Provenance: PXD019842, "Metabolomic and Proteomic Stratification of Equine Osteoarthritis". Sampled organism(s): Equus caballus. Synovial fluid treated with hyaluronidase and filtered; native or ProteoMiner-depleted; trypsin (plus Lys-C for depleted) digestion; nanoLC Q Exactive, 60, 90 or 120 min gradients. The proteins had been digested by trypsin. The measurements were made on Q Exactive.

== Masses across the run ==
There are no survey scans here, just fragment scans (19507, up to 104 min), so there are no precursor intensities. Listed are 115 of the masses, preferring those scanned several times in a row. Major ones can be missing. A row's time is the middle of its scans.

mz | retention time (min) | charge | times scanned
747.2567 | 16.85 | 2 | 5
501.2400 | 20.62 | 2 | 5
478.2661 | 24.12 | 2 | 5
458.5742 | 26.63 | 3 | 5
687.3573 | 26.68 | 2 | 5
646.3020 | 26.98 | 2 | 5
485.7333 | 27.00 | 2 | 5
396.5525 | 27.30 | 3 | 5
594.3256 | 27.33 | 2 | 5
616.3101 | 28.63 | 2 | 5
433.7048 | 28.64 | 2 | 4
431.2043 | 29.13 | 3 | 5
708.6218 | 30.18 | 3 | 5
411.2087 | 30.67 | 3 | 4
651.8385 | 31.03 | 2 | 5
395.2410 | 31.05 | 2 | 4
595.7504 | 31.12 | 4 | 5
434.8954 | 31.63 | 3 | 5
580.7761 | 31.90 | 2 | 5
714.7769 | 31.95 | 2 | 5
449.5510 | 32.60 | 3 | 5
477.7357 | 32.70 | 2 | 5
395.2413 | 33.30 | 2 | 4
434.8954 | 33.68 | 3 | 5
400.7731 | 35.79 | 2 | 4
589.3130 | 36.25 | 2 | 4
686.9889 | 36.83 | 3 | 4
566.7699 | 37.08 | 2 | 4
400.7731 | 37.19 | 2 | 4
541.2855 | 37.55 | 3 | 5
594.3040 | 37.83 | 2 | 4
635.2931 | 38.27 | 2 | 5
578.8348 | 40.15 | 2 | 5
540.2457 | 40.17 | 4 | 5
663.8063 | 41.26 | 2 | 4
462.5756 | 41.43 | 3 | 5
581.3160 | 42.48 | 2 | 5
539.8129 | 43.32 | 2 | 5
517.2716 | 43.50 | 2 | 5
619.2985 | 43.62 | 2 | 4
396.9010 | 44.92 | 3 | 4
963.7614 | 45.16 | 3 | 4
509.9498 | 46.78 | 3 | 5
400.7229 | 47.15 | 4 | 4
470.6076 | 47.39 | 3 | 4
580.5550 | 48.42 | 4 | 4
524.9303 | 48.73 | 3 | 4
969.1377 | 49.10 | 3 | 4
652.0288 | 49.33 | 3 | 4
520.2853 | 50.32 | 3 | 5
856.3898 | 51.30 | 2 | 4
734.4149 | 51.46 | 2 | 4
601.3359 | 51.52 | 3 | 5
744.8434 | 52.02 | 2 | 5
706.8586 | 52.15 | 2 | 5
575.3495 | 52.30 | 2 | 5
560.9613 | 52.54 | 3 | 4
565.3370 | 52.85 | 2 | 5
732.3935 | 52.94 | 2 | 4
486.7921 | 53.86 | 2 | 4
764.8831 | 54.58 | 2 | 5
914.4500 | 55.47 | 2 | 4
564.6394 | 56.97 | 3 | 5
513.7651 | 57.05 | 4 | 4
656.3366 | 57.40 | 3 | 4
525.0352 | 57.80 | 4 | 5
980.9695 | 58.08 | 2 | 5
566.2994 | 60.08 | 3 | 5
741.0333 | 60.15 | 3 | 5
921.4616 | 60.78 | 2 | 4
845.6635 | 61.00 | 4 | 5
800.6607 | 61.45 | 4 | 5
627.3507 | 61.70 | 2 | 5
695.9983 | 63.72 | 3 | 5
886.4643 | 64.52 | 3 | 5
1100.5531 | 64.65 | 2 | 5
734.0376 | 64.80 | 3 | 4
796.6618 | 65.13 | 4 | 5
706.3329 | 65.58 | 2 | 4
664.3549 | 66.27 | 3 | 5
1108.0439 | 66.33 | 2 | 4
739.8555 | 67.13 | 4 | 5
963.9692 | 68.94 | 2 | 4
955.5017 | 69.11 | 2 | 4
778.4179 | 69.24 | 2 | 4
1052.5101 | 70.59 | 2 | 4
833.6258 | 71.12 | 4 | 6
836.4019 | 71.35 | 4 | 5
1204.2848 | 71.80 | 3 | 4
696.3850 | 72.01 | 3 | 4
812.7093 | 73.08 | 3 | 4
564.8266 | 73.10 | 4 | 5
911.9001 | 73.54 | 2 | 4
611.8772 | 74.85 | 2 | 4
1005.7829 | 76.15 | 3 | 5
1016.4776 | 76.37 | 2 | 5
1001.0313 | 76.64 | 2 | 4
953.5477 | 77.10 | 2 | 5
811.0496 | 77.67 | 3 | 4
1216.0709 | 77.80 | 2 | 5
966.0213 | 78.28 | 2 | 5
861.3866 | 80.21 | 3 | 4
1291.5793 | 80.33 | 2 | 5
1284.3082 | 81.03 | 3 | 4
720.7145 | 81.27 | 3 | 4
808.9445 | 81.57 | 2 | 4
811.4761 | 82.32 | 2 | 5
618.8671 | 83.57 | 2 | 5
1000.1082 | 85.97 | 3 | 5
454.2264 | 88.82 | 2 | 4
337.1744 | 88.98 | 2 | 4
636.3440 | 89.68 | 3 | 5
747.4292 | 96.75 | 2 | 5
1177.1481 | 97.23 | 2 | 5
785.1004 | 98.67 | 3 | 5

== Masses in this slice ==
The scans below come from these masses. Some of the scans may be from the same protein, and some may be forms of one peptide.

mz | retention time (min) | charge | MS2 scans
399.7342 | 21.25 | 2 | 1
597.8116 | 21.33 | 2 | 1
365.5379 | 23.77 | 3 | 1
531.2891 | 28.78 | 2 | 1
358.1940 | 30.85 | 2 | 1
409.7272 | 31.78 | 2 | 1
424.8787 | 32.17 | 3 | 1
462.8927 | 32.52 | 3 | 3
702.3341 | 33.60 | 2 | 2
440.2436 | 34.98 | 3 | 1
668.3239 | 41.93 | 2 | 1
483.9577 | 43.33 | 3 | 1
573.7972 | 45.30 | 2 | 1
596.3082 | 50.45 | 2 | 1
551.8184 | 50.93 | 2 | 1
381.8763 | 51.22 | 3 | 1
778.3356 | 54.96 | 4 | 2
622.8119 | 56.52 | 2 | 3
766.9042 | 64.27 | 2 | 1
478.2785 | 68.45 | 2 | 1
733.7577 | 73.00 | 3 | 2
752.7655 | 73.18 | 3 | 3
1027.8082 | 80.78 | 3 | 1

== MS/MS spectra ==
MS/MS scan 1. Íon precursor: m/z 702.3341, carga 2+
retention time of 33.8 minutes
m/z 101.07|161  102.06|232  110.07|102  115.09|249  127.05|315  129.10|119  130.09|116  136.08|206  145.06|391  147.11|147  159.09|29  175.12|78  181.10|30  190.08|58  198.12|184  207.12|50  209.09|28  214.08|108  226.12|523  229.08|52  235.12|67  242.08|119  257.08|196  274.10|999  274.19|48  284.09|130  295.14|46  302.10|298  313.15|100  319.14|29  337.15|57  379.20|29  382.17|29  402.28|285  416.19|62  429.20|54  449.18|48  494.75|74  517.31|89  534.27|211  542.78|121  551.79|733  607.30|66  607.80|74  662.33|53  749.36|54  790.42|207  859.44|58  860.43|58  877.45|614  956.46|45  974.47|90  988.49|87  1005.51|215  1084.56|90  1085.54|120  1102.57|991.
Leading candidate: GDEPQSSWDRVK
Estimated confidence: 99%
Fragment ions:
* 101.07 = imm. Q
* 102.06 = imm. E
* 129.10 = y1-H2O
* 130.09 = y1-NH3
* 145.06 = a2
* 147.11 = y1
* 159.09 = imm. W
* 198.12 = internal PQ-CO
* 226.12 = internal PQ
* 274.10 = a3
* 284.09 = b3-H2O
* 295.14 = internal PQS-H2O
* 302.10 = b3
* 313.15 = internal PQS
* 402.28 = y3
* 494.75 = y8-NH3++
* 517.31 = y4
* 542.78 = y9-H2O++
* 551.79 = y9++
* 607.30 = y10-H2O++
* 607.80 = y10-H2O++ 13C
* 790.42 = y6
* 859.44 = y7-H2O
* 860.43 = y7-NH3
* 877.45 = y7
* 988.49 = y8-NH3
* 1005.51 = y8
* 1084.56 = y9-H2O
* 1085.54 = y9-NH3
* 1102.57 = y9

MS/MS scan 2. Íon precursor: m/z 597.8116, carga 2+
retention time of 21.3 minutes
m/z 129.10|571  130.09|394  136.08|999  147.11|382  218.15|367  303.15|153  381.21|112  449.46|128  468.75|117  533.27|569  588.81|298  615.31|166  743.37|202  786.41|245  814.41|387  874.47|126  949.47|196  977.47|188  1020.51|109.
Leading candidate: RTEVEQAYAK
Estimated confidence: 99%
Fragment ions:
* 129.10 = y1-H2O
* 130.09 = y1-NH3
* 136.08 = imm. Y
* 147.11 = y1
* 218.15 = y2
* 381.21 = y3
* 588.81 = p-H2O++
* 615.31 = b5
* 743.37 = b6
* 786.41 = a7
* 814.41 = b7
* 949.47 = a8
* 977.47 = b8

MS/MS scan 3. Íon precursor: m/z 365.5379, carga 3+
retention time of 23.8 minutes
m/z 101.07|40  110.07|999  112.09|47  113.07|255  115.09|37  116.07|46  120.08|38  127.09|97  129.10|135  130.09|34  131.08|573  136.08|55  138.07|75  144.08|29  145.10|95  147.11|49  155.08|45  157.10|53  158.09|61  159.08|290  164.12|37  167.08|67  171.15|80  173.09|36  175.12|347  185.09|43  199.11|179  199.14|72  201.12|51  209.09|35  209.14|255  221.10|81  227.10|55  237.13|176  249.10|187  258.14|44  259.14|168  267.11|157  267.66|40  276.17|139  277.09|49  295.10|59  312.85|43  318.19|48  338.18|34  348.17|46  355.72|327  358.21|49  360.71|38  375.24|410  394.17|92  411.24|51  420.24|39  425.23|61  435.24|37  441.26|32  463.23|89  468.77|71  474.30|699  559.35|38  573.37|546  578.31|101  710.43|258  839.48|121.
Leading candidate: ASPEHVVVTR
Estimated confidence: 99%
Fragment ions:
* 110.07 = imm. H
* 112.09 = imm. R-NH3
* 131.08 = a2
* 157.10 = internal SP-CO
* 158.09 = y1-NH3
* 159.08 = b2
* 167.08 = internal SP-H2O
* 171.15 = internal VV-CO
* 175.12 = y1
* 185.09 = internal SP
* 199.11 = internal PE-CO
* 199.14 = internal VV
* 201.12 = internal VT
* 209.09 = internal PE-H2O
* 209.14 = internal HV-CO
* 227.10 = internal PE
* 237.13 = internal HV
* 249.10 = internal EH-H2O
* 259.14 = y2-NH3
* 267.11 = internal EH
* 276.17 = y2
* 312.85 = y8+++
* 355.72 = y6++
* 358.21 = y3-NH3
* 375.24 = y3
* 411.24 = y7-H2O++
* 420.24 = y7++
* 463.23 = internal PEHV
* 468.77 = y8++
* 474.30 = y4
* 573.37 = y5
* 710.43 = y6
* 839.48 = y7

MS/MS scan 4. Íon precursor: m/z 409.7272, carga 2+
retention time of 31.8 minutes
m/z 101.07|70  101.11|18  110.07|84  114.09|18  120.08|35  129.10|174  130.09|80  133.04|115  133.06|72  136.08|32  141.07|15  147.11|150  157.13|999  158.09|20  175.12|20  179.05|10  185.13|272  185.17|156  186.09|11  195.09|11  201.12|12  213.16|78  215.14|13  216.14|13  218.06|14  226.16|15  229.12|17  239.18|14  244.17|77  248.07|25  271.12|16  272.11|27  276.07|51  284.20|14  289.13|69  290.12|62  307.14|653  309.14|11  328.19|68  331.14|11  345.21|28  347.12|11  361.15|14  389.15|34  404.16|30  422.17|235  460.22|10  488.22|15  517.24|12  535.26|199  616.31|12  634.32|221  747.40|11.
Leading candidate: AIVLDC(+57.02)K
Estimated confidence: 99%
Fragment ions:
* 101.11 = imm. K
* 129.10 = y1-H2O
* 130.09 = y1-NH3
* 133.04 = imm. C(cam)
* 147.11 = y1
* 157.13 = a2
* 185.13 = b2
* 185.17 = internal IV-CO
* 201.12 = internal LD-CO
* 213.16 = internal IV
* 229.12 = internal LD
* 248.07 = internal DC(+57.02)-CO
* 276.07 = internal DC(+57.02)
* 284.20 = b3
* 289.13 = y2-H2O
* 290.12 = y2-NH3
* 307.14 = y2
* 328.19 = internal VLD
* 389.15 = internal LDC(+57.02)
* 404.16 = y3-H2O
* 422.17 = y3
* 488.22 = internal VLDC(+57.02)
* 517.24 = y4-H2O
* 535.26 = y4
* 616.31 = y5-H2O
* 634.32 = y5
* 747.40 = y6

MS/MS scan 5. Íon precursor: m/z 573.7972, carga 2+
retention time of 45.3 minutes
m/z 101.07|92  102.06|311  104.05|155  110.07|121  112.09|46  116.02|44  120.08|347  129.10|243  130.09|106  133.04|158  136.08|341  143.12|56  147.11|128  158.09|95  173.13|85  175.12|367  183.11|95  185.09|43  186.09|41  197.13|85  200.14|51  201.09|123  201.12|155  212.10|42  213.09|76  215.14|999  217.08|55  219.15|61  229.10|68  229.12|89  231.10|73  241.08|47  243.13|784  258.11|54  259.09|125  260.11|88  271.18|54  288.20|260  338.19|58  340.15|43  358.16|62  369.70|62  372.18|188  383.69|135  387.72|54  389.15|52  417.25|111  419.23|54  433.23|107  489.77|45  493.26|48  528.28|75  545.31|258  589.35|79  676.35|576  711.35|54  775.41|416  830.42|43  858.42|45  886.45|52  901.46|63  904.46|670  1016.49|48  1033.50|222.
Leading candidate: LEEVMQELR
Estimated confidence: 99%
Fragment ions:
* 101.07 = imm. Q
* 102.06 = imm. E
* 104.05 = imm. M
* 112.09 = imm. R-NH3
* 158.09 = y1-NH3
* 175.12 = y1
* 201.12 = internal EV-CO
* 215.14 = a2
* 229.12 = internal EV
* 231.10 = internal EE-CO
* 241.08 = internal EE-H2O
* 243.13 = b2
* 258.11 = internal QE
* 259.09 = internal EE
* 260.11 = internal MQ
* 271.18 = y2-NH3
* 288.20 = y2
* 340.15 = internal EEV-H2O
* 358.16 = internal EEV
* 372.18 = b3
* 389.15 = internal MQE
* 417.25 = y3
* 528.28 = y4-NH3
* 545.31 = y4
* 676.35 = y5
* 775.41 = y6
* 886.45 = y7-H2O
* 904.46 = y7
* 1033.50 = y8

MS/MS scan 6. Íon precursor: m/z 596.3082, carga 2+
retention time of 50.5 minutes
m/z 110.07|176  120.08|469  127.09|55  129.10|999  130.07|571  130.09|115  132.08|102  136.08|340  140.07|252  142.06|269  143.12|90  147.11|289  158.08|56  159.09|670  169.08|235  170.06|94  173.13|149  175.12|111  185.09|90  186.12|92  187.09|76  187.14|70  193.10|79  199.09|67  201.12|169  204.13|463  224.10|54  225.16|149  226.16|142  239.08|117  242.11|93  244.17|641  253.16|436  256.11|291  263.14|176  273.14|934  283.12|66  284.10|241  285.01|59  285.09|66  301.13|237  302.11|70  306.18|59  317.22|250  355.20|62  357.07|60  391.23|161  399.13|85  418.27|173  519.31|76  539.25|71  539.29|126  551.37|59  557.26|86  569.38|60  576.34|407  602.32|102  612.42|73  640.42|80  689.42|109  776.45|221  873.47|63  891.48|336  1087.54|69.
Leading candidate: NWDSLGTTLGK
Estimated confidence: 99%
Fragment ions:
* 129.10 = y1-H2O
* 130.09 = y1-NH3
* 147.11 = y1
* 159.09 = imm. W
* 186.12 = y2-H2O
* 204.13 = y2
* 273.14 = a2
* 283.12 = b2-H2O
* 284.10 = b2-NH3
* 301.13 = b2
* 317.22 = y3
* 399.13 = b3-NH3
* 418.27 = y4
* 519.31 = y5
* 576.34 = y6
* 689.42 = y7
* 776.45 = y8
* 873.47 = y9-H2O
* 891.48 = y9

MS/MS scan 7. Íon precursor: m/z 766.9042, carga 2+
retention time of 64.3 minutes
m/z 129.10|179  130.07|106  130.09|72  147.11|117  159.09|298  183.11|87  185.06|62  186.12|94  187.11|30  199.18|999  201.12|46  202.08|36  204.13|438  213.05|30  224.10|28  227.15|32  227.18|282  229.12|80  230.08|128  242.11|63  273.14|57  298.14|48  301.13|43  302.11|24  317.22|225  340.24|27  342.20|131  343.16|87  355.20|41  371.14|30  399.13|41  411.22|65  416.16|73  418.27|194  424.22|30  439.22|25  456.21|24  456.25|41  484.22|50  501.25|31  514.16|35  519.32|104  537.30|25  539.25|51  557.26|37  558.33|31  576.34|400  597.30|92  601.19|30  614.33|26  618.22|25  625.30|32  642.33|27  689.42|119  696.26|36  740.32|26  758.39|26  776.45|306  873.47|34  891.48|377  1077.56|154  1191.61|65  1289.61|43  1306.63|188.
Compared with scan 6, the neutral mass is about 341.19 Da heavier. Recurring here: that scan's y2, y3, y4, y5, y6, y7, y8 and y9. Shifted by that mass: that scan's b2 to 642.33 (b5 here).
Leading candidate: LLDNWDSLGTTLGK
Estimated confidence: 99%
Fragment ions:
* 129.10 = y1-H2O
* 130.09 = y1-NH3
* 147.11 = y1
* 159.09 = imm. W
* 183.11 = internal SL-H2O
* 186.12 = y2-H2O
* 187.11 = y2-NH3
* 199.18 = a2
* 201.12 = internal SL
* 202.08 = internal DN-CO
* 204.13 = y2
* 227.18 = b2
* 229.12 = internal LD
* 230.08 = internal DN
* 273.14 = internal NW-CO
* 301.13 = internal NW
* 302.11 = internal WD
* 317.22 = y3
* 342.20 = b3
* 343.16 = internal LDN
* 416.16 = internal DNW
* 418.27 = y4
* 439.22 = b4-NH3
* 456.25 = b4
* 519.32 = y5
* 558.33 = y6-H2O
* 576.34 = y6
* 614.33 = a5
* 625.30 = b5-NH3
* 642.33 = b5
* 689.42 = y7
* 740.32 = b6-NH3
* 758.39 = p-NH3++
* 776.45 = y8
* 873.47 = y9-H2O
* 891.48 = y9
* 1077.56 = y10
* 1191.61 = y11
* 1289.61 = y12-NH3
* 1306.63 = y12

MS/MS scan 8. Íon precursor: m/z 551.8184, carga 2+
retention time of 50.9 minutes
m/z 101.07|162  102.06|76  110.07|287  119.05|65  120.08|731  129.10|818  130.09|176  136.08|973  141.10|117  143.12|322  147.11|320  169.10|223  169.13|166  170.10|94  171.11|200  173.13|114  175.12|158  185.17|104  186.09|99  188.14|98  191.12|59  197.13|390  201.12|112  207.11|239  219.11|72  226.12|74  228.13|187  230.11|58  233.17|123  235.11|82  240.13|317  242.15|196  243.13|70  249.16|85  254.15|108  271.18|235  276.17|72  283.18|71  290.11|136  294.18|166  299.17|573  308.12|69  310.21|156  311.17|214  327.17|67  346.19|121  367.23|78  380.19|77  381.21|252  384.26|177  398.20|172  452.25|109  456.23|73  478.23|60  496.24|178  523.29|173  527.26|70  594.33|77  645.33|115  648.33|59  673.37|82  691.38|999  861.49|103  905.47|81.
Leading candidate: GALGIPAAASFK
Estimated confidence: 99%
Fragment ions:
* 101.07 = a2
* 120.08 = imm. F
* 129.10 = y1-H2O
* 130.09 = y1-NH3
* 147.11 = y1
* 230.11 = internal AAS
* 240.13 = internal PAA
* 242.15 = b3
* 271.18 = a4
* 276.17 = y2-H2O
* 294.18 = y2
* 299.17 = b4
* 311.17 = internal PAAA
* 346.19 = y7++
* 381.21 = y3
* 398.20 = internal PAAAS
* 452.25 = y4
* 523.29 = y5
* 594.33 = y6
* 673.37 = y7-H2O
* 691.38 = y7
* 861.49 = y9

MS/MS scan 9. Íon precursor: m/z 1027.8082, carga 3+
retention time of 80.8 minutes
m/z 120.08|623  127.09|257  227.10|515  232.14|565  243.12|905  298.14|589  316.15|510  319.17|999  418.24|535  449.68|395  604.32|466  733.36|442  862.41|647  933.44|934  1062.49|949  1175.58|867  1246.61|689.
Leading candidate: SDLFQDDLYPDTAGPEAALEAEEWVSGR
Estimated confidence: 90%
Fragment ions:
* 120.08 = imm. F
* 227.10 = internal PE
* 232.14 = y2
* 298.14 = b3-H2O
* 316.15 = b3
* 319.17 = y3
* 418.24 = y4
* 604.32 = y5
* 733.36 = y6
* 862.41 = y7
* 933.44 = y8
* 1062.49 = y9
* 1175.58 = y10
* 1246.61 = y11

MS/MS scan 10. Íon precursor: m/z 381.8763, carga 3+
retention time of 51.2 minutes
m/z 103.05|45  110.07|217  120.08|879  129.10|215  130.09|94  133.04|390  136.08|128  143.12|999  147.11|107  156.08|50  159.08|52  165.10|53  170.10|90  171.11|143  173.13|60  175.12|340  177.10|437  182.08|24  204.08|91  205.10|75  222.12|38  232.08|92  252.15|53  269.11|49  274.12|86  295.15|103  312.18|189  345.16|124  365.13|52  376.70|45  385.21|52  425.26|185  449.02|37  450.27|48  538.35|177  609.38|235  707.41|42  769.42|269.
Leading candidate: GLGFC(+57.02)ALIHR
Estimated confidence: 99%
Fragment ions:
* 110.07 = imm. H
* 120.08 = imm. F
* 133.04 = imm. C(cam)
* 143.12 = a2
* 171.11 = b2
* 175.12 = y1
* 177.10 = internal GF-CO
* 204.08 = internal C(+57.02)A-CO
* 205.10 = internal GF
* 232.08 = internal C(+57.02)A
* 295.15 = y2-NH3
* 312.18 = y2
* 345.16 = internal C(+57.02)AL
* 365.13 = internal GFC(+57.02)
* 376.70 = y6-NH3++
* 385.21 = y6++
* 425.26 = y3
* 538.35 = y4
* 609.38 = y5
* 769.42 = y6

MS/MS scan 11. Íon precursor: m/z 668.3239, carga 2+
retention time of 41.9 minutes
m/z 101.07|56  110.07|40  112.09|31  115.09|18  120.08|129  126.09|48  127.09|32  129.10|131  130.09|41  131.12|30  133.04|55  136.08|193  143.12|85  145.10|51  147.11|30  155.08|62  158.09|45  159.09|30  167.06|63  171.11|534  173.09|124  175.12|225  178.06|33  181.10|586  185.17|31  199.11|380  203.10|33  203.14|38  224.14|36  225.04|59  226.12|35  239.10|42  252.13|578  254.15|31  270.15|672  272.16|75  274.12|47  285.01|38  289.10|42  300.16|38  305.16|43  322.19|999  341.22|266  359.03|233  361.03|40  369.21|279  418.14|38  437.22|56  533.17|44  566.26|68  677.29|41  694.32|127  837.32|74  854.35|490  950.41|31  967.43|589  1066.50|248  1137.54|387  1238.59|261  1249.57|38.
Leading candidate: PTAVIC(+57.02)QEDFR
Estimated confidence: 99%
Fragment ions:
* 101.07 = imm. Q
* 112.09 = imm. R-NH3
* 120.08 = imm. F
* 133.04 = imm. C(cam)
* 145.10 = internal TA-CO
* 155.08 = internal TA-H2O
* 158.09 = y1-NH3
* 171.11 = a2
* 173.09 = internal TA
* 175.12 = y1
* 181.10 = b2-H2O
* 199.11 = b2
* 252.13 = b3-H2O
* 254.15 = internal TAV-H2O
* 270.15 = b3
* 272.16 = internal TAV
* 274.12 = internal IC(+57.02)
* 289.10 = internal C(+57.02)Q
* 305.16 = y2-NH3
* 322.19 = y2
* 341.22 = a4
* 369.21 = b4
* 418.14 = internal C(+57.02)QE
* 437.22 = y3
* 533.17 = internal C(+57.02)QED
* 566.26 = y4
* 677.29 = y5-NH3
* 694.32 = y5
* 837.32 = y6-NH3
* 854.35 = y6
* 950.41 = y7-NH3
* 967.43 = y7
* 1066.50 = y8
* 1137.54 = y9
* 1238.59 = y10

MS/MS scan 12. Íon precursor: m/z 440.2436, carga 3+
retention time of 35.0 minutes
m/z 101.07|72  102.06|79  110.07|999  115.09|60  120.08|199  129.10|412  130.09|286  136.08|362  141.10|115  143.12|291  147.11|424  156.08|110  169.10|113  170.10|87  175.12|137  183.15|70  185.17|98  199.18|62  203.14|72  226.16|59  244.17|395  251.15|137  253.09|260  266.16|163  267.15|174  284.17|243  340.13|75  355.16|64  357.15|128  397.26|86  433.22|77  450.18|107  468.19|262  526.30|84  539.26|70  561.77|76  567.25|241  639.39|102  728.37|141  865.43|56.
Leading candidate: HDSQVLIELHK
Estimated confidence: 99%
Fragment ions:
* 101.07 = imm. Q
* 102.06 = imm. E
* 110.07 = imm. H
* 129.10 = y1-H2O
* 130.09 = y1-NH3
* 147.11 = y1
* 251.15 = internal LH
* 253.09 = b2
* 266.16 = y2-H2O
* 284.17 = y2
* 340.13 = b3
* 397.26 = y3
* 450.18 = b4-H2O
* 468.19 = b4
* 526.30 = y4
* 539.26 = a5
* 567.25 = b5
* 639.39 = y5

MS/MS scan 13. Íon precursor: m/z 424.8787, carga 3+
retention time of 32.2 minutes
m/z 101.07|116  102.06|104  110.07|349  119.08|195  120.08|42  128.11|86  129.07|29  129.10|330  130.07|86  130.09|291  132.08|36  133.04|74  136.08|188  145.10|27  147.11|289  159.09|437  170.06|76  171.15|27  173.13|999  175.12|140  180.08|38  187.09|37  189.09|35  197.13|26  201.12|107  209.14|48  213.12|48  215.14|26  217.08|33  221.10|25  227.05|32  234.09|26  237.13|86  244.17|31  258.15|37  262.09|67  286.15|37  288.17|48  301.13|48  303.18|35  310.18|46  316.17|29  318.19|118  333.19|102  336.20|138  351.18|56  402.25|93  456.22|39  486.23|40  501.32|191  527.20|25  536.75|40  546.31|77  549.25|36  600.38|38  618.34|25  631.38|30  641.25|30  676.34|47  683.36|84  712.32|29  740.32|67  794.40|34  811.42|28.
Leading candidate: SLTC(+57.02)QHGGVWK
Estimated confidence: 99%
Fragment ions:
* 101.07 = imm. Q
* 110.07 = imm. H
* 129.10 = y1-H2O
* 130.09 = y1-NH3
* 133.04 = imm. C(cam)
* 147.11 = y1
* 159.09 = imm. W
* 173.13 = a2
* 197.13 = internal LT-H2O
* 201.12 = b2
* 215.14 = internal LT
* 234.09 = internal TC(+57.02)-CO
* 262.09 = internal TC(+57.02)
* 316.17 = y2-NH3
* 333.19 = y2
* 351.18 = internal HGGV
* 486.23 = y8++
* 527.20 = internal TC(+57.02)QH
* 536.75 = y9++
* 546.31 = y5
* 683.36 = y6
* 794.40 = y7-NH3
* 811.42 = y7

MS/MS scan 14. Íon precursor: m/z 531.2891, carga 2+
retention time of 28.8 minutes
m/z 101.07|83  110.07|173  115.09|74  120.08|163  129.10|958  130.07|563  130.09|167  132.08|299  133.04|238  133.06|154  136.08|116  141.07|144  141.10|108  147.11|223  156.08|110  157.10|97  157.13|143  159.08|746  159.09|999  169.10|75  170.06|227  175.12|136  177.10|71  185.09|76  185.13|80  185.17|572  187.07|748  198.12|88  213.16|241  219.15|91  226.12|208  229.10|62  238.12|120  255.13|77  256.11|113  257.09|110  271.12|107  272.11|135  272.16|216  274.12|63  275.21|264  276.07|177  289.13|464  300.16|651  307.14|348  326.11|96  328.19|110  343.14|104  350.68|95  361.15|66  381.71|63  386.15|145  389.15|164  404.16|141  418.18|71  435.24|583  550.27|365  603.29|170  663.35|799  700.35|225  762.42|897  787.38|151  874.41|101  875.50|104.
Leading candidate: DAIVLDC(+57.02)KK
Estimated confidence: 99%
Fragment ions:
* 129.10 = y1-H2O
* 130.09 = y1-NH3
* 133.04 = imm. C(cam)
* 147.11 = y1
* 159.08 = a2
* 187.07 = b2
* 272.16 = a3
* 275.21 = y2
* 300.16 = b3
* 328.19 = internal VLD
* 381.71 = y6++
* 389.15 = internal LDC(+57.02)
* 404.16 = internal DC(+57.02)K
* 435.24 = y3
* 550.27 = y4
* 663.35 = y5
* 762.42 = y6
* 875.50 = y7
Looks chimeric with: WSSPAPQC(+57.02)K/2 at m/z 530.75, with b2 274.12, y2 307.14, b3 361.15, y5 603.29, y6 700.35, y7 787.38, y8 874.41

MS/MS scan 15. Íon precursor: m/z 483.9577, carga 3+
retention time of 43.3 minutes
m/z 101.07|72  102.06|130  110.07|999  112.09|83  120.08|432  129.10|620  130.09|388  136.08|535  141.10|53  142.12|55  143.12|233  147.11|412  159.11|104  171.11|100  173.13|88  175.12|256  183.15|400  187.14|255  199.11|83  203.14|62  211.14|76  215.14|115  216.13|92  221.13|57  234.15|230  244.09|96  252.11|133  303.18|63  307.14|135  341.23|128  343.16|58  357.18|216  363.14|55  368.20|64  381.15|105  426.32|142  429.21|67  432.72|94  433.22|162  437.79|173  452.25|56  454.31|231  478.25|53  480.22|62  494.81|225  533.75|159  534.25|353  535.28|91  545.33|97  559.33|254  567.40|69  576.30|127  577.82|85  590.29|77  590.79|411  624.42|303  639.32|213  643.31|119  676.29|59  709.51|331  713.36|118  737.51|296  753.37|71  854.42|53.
Leading candidate: RLAILGIHNEVSK
Estimated confidence: 99%
Fragment ions:
* 102.06 = imm. E
* 110.07 = imm. H
* 112.09 = imm. R-NH3
* 129.10 = y1-H2O
* 130.09 = y1-NH3
* 147.11 = y1
* 216.13 = y2-H2O
* 234.15 = y2
* 341.23 = b3
* 343.16 = internal NEV
* 357.18 = y6++
* 363.14 = internal HNE-H2O
* 381.15 = internal HNE
* 426.32 = a4
* 437.79 = b8++
* 454.31 = b4
* 480.22 = internal HNEV
* 494.81 = b9++
* 559.33 = b10++
* 567.40 = b5
* 576.30 = y5
* 624.42 = b6
* 709.51 = a7
* 713.36 = y6
* 737.51 = b7

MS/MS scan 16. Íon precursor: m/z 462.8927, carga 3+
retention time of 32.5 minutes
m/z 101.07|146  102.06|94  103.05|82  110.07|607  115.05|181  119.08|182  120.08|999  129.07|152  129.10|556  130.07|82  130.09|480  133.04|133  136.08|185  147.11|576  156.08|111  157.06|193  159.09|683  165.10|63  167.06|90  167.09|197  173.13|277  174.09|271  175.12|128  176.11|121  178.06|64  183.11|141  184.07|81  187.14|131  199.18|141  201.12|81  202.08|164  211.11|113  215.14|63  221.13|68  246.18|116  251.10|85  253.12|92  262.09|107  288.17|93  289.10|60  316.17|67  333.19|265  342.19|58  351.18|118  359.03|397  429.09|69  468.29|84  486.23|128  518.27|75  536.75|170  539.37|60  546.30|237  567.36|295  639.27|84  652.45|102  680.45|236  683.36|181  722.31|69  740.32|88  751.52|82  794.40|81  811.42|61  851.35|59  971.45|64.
Compared with scan 13, the neutral mass is about 114.04 Da heavier. The peaks in common include scan 13's y1, y2, y5, y6, y7, y8++ and y9++.
Leading candidate: NSLTC(+57.02)QHGGVWK
Estimated confidence: 99%
Fragment ions:
* 101.07 = imm. Q
* 110.07 = imm. H
* 129.10 = y1-H2O
* 130.09 = y1-NH3
* 133.04 = imm. C(cam)
* 147.11 = y1
* 159.09 = imm. W
* 174.09 = a2
* 184.07 = b2-H2O
* 202.08 = b2
* 316.17 = y2-NH3
* 333.19 = y2
* 342.19 = y6++
* 351.18 = internal HGGV
* 486.23 = y8++
* 536.75 = y9++
* 546.30 = y5
* 683.36 = y6
* 794.40 = y7-NH3
* 811.42 = y7
* 971.45 = y8

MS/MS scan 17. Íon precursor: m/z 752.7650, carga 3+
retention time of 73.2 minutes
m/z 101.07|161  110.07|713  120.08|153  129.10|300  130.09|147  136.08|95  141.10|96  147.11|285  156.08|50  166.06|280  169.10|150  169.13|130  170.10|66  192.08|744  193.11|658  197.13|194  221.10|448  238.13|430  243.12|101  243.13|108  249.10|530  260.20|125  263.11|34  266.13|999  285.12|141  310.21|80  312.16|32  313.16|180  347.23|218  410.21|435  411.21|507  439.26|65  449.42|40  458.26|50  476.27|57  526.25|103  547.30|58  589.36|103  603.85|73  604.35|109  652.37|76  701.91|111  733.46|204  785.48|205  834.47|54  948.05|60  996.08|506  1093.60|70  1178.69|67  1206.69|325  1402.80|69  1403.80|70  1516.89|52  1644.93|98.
Leading candidate: AH(+57.02)PALEDLRQGLLPVLESLK
Estimated confidence: 25%
Alternatives: (+57.02)-AHPALEDLRQGLLPVLESLK [10%]
Localization is not certain.
Fragment ions under the best match:
* 101.07 = imm. Q
* 110.07 = imm. H
* 129.10 = y1-H2O
* 130.09 = y1-NH3
* 147.11 = y1
* 238.13 = a2
* 260.20 = y2
* 266.13 = b2
* 310.21 = internal LPV
* 347.23 = y3
* 439.26 = internal PVLE
* 458.26 = y4-H2O
* 476.27 = y4
* 526.25 = internal PALED
* 547.30 = b5
* 589.36 = y5
* 733.46 = y13++
* 785.48 = y7
* 834.47 = b15++
* 996.08 = y18++

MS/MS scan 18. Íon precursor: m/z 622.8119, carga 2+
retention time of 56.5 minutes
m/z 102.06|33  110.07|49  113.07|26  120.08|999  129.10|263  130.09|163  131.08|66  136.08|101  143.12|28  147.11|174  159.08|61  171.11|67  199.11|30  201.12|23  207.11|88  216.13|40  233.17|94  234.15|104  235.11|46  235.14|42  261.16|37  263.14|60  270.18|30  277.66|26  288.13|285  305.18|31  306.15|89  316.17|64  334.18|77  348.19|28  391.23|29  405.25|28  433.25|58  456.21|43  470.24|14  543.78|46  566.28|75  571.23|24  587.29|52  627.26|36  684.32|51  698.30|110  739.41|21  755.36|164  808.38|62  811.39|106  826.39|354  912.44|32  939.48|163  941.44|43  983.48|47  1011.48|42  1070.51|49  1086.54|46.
Leading candidate: ASFLAAIDEASK + a sodium ion in place of a proton (+21.982 Da) (site open)
Estimated confidence: 90%
Fragment ions:
* 120.08 = imm. F
* 129.10 = y1-H2O
* 130.09 = y1-NH3
* 131.08 = a2
* 147.11 = y1
* 159.08 = b2
* 207.11 = internal SF-CO
* 216.13 = y2-H2O
* 233.17 = internal FL-CO
* 234.15 = y2
* 235.11 = internal SF
* 261.16 = internal FL
* 288.13 = b3-H2O
* 305.18 = y3
* 306.15 = b3
* 348.19 = internal SFL
* 456.21 = y4
* 470.24 = y9++
* 543.78 = y10++
* 571.23 = y5
* 587.29 = y11++
* 684.32 = y6
* 755.36 = y7
* 808.38 = y8-H2O
* 826.39 = y8
* 939.48 = y9
* 983.48 = a10
* 1011.48 = b10
* 1086.54 = y10

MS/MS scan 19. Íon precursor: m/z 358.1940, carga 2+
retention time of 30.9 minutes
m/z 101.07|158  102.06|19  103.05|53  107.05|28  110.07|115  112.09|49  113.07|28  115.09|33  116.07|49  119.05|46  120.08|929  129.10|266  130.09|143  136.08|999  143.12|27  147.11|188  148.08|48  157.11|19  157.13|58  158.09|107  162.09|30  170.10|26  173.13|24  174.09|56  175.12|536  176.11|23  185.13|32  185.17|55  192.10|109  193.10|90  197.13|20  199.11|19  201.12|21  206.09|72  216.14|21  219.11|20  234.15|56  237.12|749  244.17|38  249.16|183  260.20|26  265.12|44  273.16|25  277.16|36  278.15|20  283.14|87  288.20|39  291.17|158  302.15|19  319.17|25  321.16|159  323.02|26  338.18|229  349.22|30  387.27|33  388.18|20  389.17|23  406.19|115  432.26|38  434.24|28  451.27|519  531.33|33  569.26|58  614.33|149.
Leading candidate: TVHSGSK
Estimated confidence: 90%
Fragment ions:
* 110.07 = imm. H
* 129.10 = y1-H2O
* 130.09 = y1-NH3
* 147.11 = y1
* 173.13 = a2
* 201.12 = b2
* 216.14 = y2-H2O
* 234.15 = y2
* 273.16 = y3-H2O
* 291.17 = y3
* 338.18 = b3
* 614.33 = y6

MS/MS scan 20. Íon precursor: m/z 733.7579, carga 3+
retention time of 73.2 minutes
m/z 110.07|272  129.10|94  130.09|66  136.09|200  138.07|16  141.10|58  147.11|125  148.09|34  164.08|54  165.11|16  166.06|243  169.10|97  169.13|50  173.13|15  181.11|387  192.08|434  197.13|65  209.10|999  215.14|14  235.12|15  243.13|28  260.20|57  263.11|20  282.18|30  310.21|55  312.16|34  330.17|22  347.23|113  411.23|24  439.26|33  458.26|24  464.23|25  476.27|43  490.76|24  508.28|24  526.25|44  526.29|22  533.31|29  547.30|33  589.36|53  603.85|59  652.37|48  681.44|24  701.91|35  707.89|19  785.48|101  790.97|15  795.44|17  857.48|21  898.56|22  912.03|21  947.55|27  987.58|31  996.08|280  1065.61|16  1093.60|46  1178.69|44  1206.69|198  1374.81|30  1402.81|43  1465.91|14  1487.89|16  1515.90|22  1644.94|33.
Leading candidate: AHPALEDLRQGLLPVLESLK
Estimated confidence: 99%
Fragment ions:
* 110.07 = imm. H
* 129.10 = y1-H2O
* 130.09 = y1-NH3
* 141.10 = internal PA-CO
* 147.11 = y1
* 165.11 = y3-H2O++
* 169.10 = internal PA
* 169.13 = internal PV-CO
* 181.11 = a2
* 197.13 = internal PV
* 209.10 = b2
* 215.14 = internal LE-CO
* 235.12 = internal HP
* 243.13 = internal LE
* 260.20 = y2
* 282.18 = internal PAL
* 310.21 = internal LPV
* 312.16 = internal LES-H2O
* 330.17 = internal LES
* 347.23 = y3
* 411.23 = internal PALE
* 439.26 = internal PVLE
* 458.26 = y4-H2O
* 476.27 = y4
* 526.25 = internal PALED
* 526.29 = internal PVLES
* 589.36 = y5
* 707.89 = b13++
* 785.48 = y7
* 790.97 = y14++
* 898.56 = y8
* 912.03 = y16++
* 947.55 = y17++
* 996.08 = y18++
* 1465.91 = y13

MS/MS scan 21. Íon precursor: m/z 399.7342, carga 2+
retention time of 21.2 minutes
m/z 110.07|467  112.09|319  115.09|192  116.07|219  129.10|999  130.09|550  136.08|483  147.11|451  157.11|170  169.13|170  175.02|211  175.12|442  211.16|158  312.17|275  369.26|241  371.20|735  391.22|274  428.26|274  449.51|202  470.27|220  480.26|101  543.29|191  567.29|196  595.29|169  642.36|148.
Leading candidate: RVDVPGR
Estimated confidence: 99%
Fragment ions:
* 112.09 = imm. R-NH3
* 157.11 = y1-H2O
* 175.12 = y1
* 312.17 = y3-NH3
* 371.20 = b3
* 391.22 = p-NH3++
* 428.26 = y4
* 470.27 = b4
* 543.29 = y5
* 642.36 = y6

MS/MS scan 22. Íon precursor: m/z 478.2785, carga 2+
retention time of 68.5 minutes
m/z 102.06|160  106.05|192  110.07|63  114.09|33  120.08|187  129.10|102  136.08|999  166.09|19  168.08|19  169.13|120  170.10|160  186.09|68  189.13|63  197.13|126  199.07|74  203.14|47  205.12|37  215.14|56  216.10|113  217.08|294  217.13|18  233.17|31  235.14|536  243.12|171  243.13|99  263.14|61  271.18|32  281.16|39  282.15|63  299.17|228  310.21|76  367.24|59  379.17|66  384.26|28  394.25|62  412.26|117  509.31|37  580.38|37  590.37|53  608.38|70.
Leading candidate: QGLLPVLES
Estimated confidence: 99%
Fragment ions:
* 102.06 = imm. E
* 106.05 = y1
* 168.08 = b2-H2O
* 186.09 = b2
* 217.08 = y2-H2O
* 271.18 = a3
* 281.16 = b3-H2O
* 282.15 = b3-NH3
* 299.17 = b3
* 310.21 = internal LPV
* 384.26 = a4
* 394.25 = b4-H2O
* 412.26 = b4
* 509.31 = b5
* 580.38 = a6
* 590.37 = b6-H2O
* 608.38 = b6

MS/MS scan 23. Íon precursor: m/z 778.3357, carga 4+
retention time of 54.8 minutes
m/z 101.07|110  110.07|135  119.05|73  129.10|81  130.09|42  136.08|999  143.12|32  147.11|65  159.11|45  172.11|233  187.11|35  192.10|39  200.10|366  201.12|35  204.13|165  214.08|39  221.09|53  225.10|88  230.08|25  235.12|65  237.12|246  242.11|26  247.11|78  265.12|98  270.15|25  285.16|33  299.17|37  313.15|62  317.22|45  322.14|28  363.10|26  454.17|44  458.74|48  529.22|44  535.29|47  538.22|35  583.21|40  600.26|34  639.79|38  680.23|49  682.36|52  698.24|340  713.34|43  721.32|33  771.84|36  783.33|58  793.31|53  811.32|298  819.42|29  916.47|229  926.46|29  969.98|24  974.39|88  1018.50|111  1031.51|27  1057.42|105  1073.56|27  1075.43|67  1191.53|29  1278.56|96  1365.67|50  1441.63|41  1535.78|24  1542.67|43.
Leading candidate: HSGGDEDIYTYGSSVTYSC(+57.02)DPHFSMIGK
Estimated confidence: 99%
Fragment ions:
* 110.07 = imm. H
* 129.10 = y1-H2O
* 130.09 = y1-NH3
* 136.08 = imm. Y
* 147.11 = y1
* 159.11 = y3++
* 187.11 = y2-NH3
* 201.12 = internal VT
* 204.13 = y2
* 221.09 = internal YG
* 225.10 = b2
* 235.12 = internal PH
* 237.12 = internal YT-CO
* 247.11 = internal YT-H2O
* 265.12 = internal YT
* 317.22 = y3
* 322.14 = internal TYG
* 363.10 = internal SC(+57.02)D
* 454.17 = b5
* 458.74 = y8++
* 529.22 = b10-H2O++
* 535.29 = y5
* 538.22 = b10++
* 583.21 = b6
* 600.26 = internal PHFSM
* 639.79 = y11++
* 680.23 = b7-H2O
* 682.36 = y6
* 698.24 = b7
* 713.34 = internal PHFSMI
* 721.32 = y12++
* 771.84 = y13++
* 783.33 = a8
* 793.31 = b8-H2O
* 811.32 = b8
* 819.42 = y7
* 916.47 = y8
* 974.39 = b9
* 1031.51 = y9
* 1057.42 = b10-H2O
* 1075.43 = b10
* 1191.53 = y10
* 1278.56 = y11
* 1441.63 = y12
* 1542.67 = y13

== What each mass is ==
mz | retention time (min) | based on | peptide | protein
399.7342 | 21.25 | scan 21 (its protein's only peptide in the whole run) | RVDVPGR | CCN5 (rests on one peptide)
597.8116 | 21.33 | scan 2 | RTEVEQAYAK | TRIP10
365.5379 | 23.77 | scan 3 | ASPEHVVVTR | ITIH4
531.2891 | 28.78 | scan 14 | DAIVLDC(+57.02)KK | C4BPA
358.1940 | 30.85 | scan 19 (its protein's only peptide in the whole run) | TVHSGSK | CAMK1D (rests on one peptide)
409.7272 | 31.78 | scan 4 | AIVLDC(+57.02)K | C4BPA
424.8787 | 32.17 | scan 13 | SLTC(+57.02)QHGGVWK | C4BPA
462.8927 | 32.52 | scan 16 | NSLTC(+57.02)QHGGVWK | C4BPA
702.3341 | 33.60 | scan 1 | GDEPQSSWDRVK | APOA1
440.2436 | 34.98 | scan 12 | HDSQVLIELHK | TRIP10
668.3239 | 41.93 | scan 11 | PTAVIC(+57.02)QEDFR | C4BPA
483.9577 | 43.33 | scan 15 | RLAILGIHNEVSK | ACTN1
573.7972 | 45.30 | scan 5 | LEEVMQELR | CORO1B
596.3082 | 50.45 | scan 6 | NWDSLGTTLGK | APOA1
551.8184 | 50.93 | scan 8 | GALGIPAAASFK | ATIC
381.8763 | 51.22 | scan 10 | GLGFC(+57.02)ALIHR | ACTN1
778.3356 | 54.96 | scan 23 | HSGGDEDIYTYGSSVTYSC(+57.02)DPHFSMIGK | C4BPA
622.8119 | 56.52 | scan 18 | ASFLAAIDEASK with a sodium ion in place of a proton (+21.982 Da); the site is not settled | APOA1
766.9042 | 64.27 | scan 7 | LLDNWDSLGTTLGK | APOA1
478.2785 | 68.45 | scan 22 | QGLLPVLES | APOA1
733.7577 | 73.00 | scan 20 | AHPALEDLRQGLLPVLESLK | APOA1
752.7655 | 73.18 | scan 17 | AH(+57.02)PALEDLRQGLLPVLESLK (only a guess) | APOA1, if the peptide is right
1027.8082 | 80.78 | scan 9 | SDLFQDDLYPDTAGPEAALEAEEWVSGR | CORO1B

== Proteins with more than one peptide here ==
- Scans 1, 6, 7, 18, 20 and 22: 6 peptides of Apolipoprotein A-I (APOA1, A0A9L0RR06). These scans cover residues 24-35, 69-82 and 215-246 of its 251 residues. Scan 17 may belong here too.
- Scans 2 and 12: 2 peptides of Thyroid hormone receptor interactor 10 (TRIP10, A0A3Q2HU88). These scans cover residues 35-44 and 263-273 of its 602 residues.
- Scans 4, 11, 13, 14, 16 and 23: 6 peptides of Complement component 4 binding protein alpha (C4BPA, A0A3Q2HVB6). These scans cover residues 210-221, 303-330, 379-387 and 463-473 of its 714 residues.
- Scans 5 and 9: 2 peptides of Coronin (CORO1B, F7CVF5). These scans cover residues 335-362 and 432-440 of its 468 residues.
- Scans 10 and 15: 2 peptides of F-actin cross-linking protein (ACTN1, A0A5F5PNM3). These scans cover residues 153-162 and 542-554 of its 869 residues.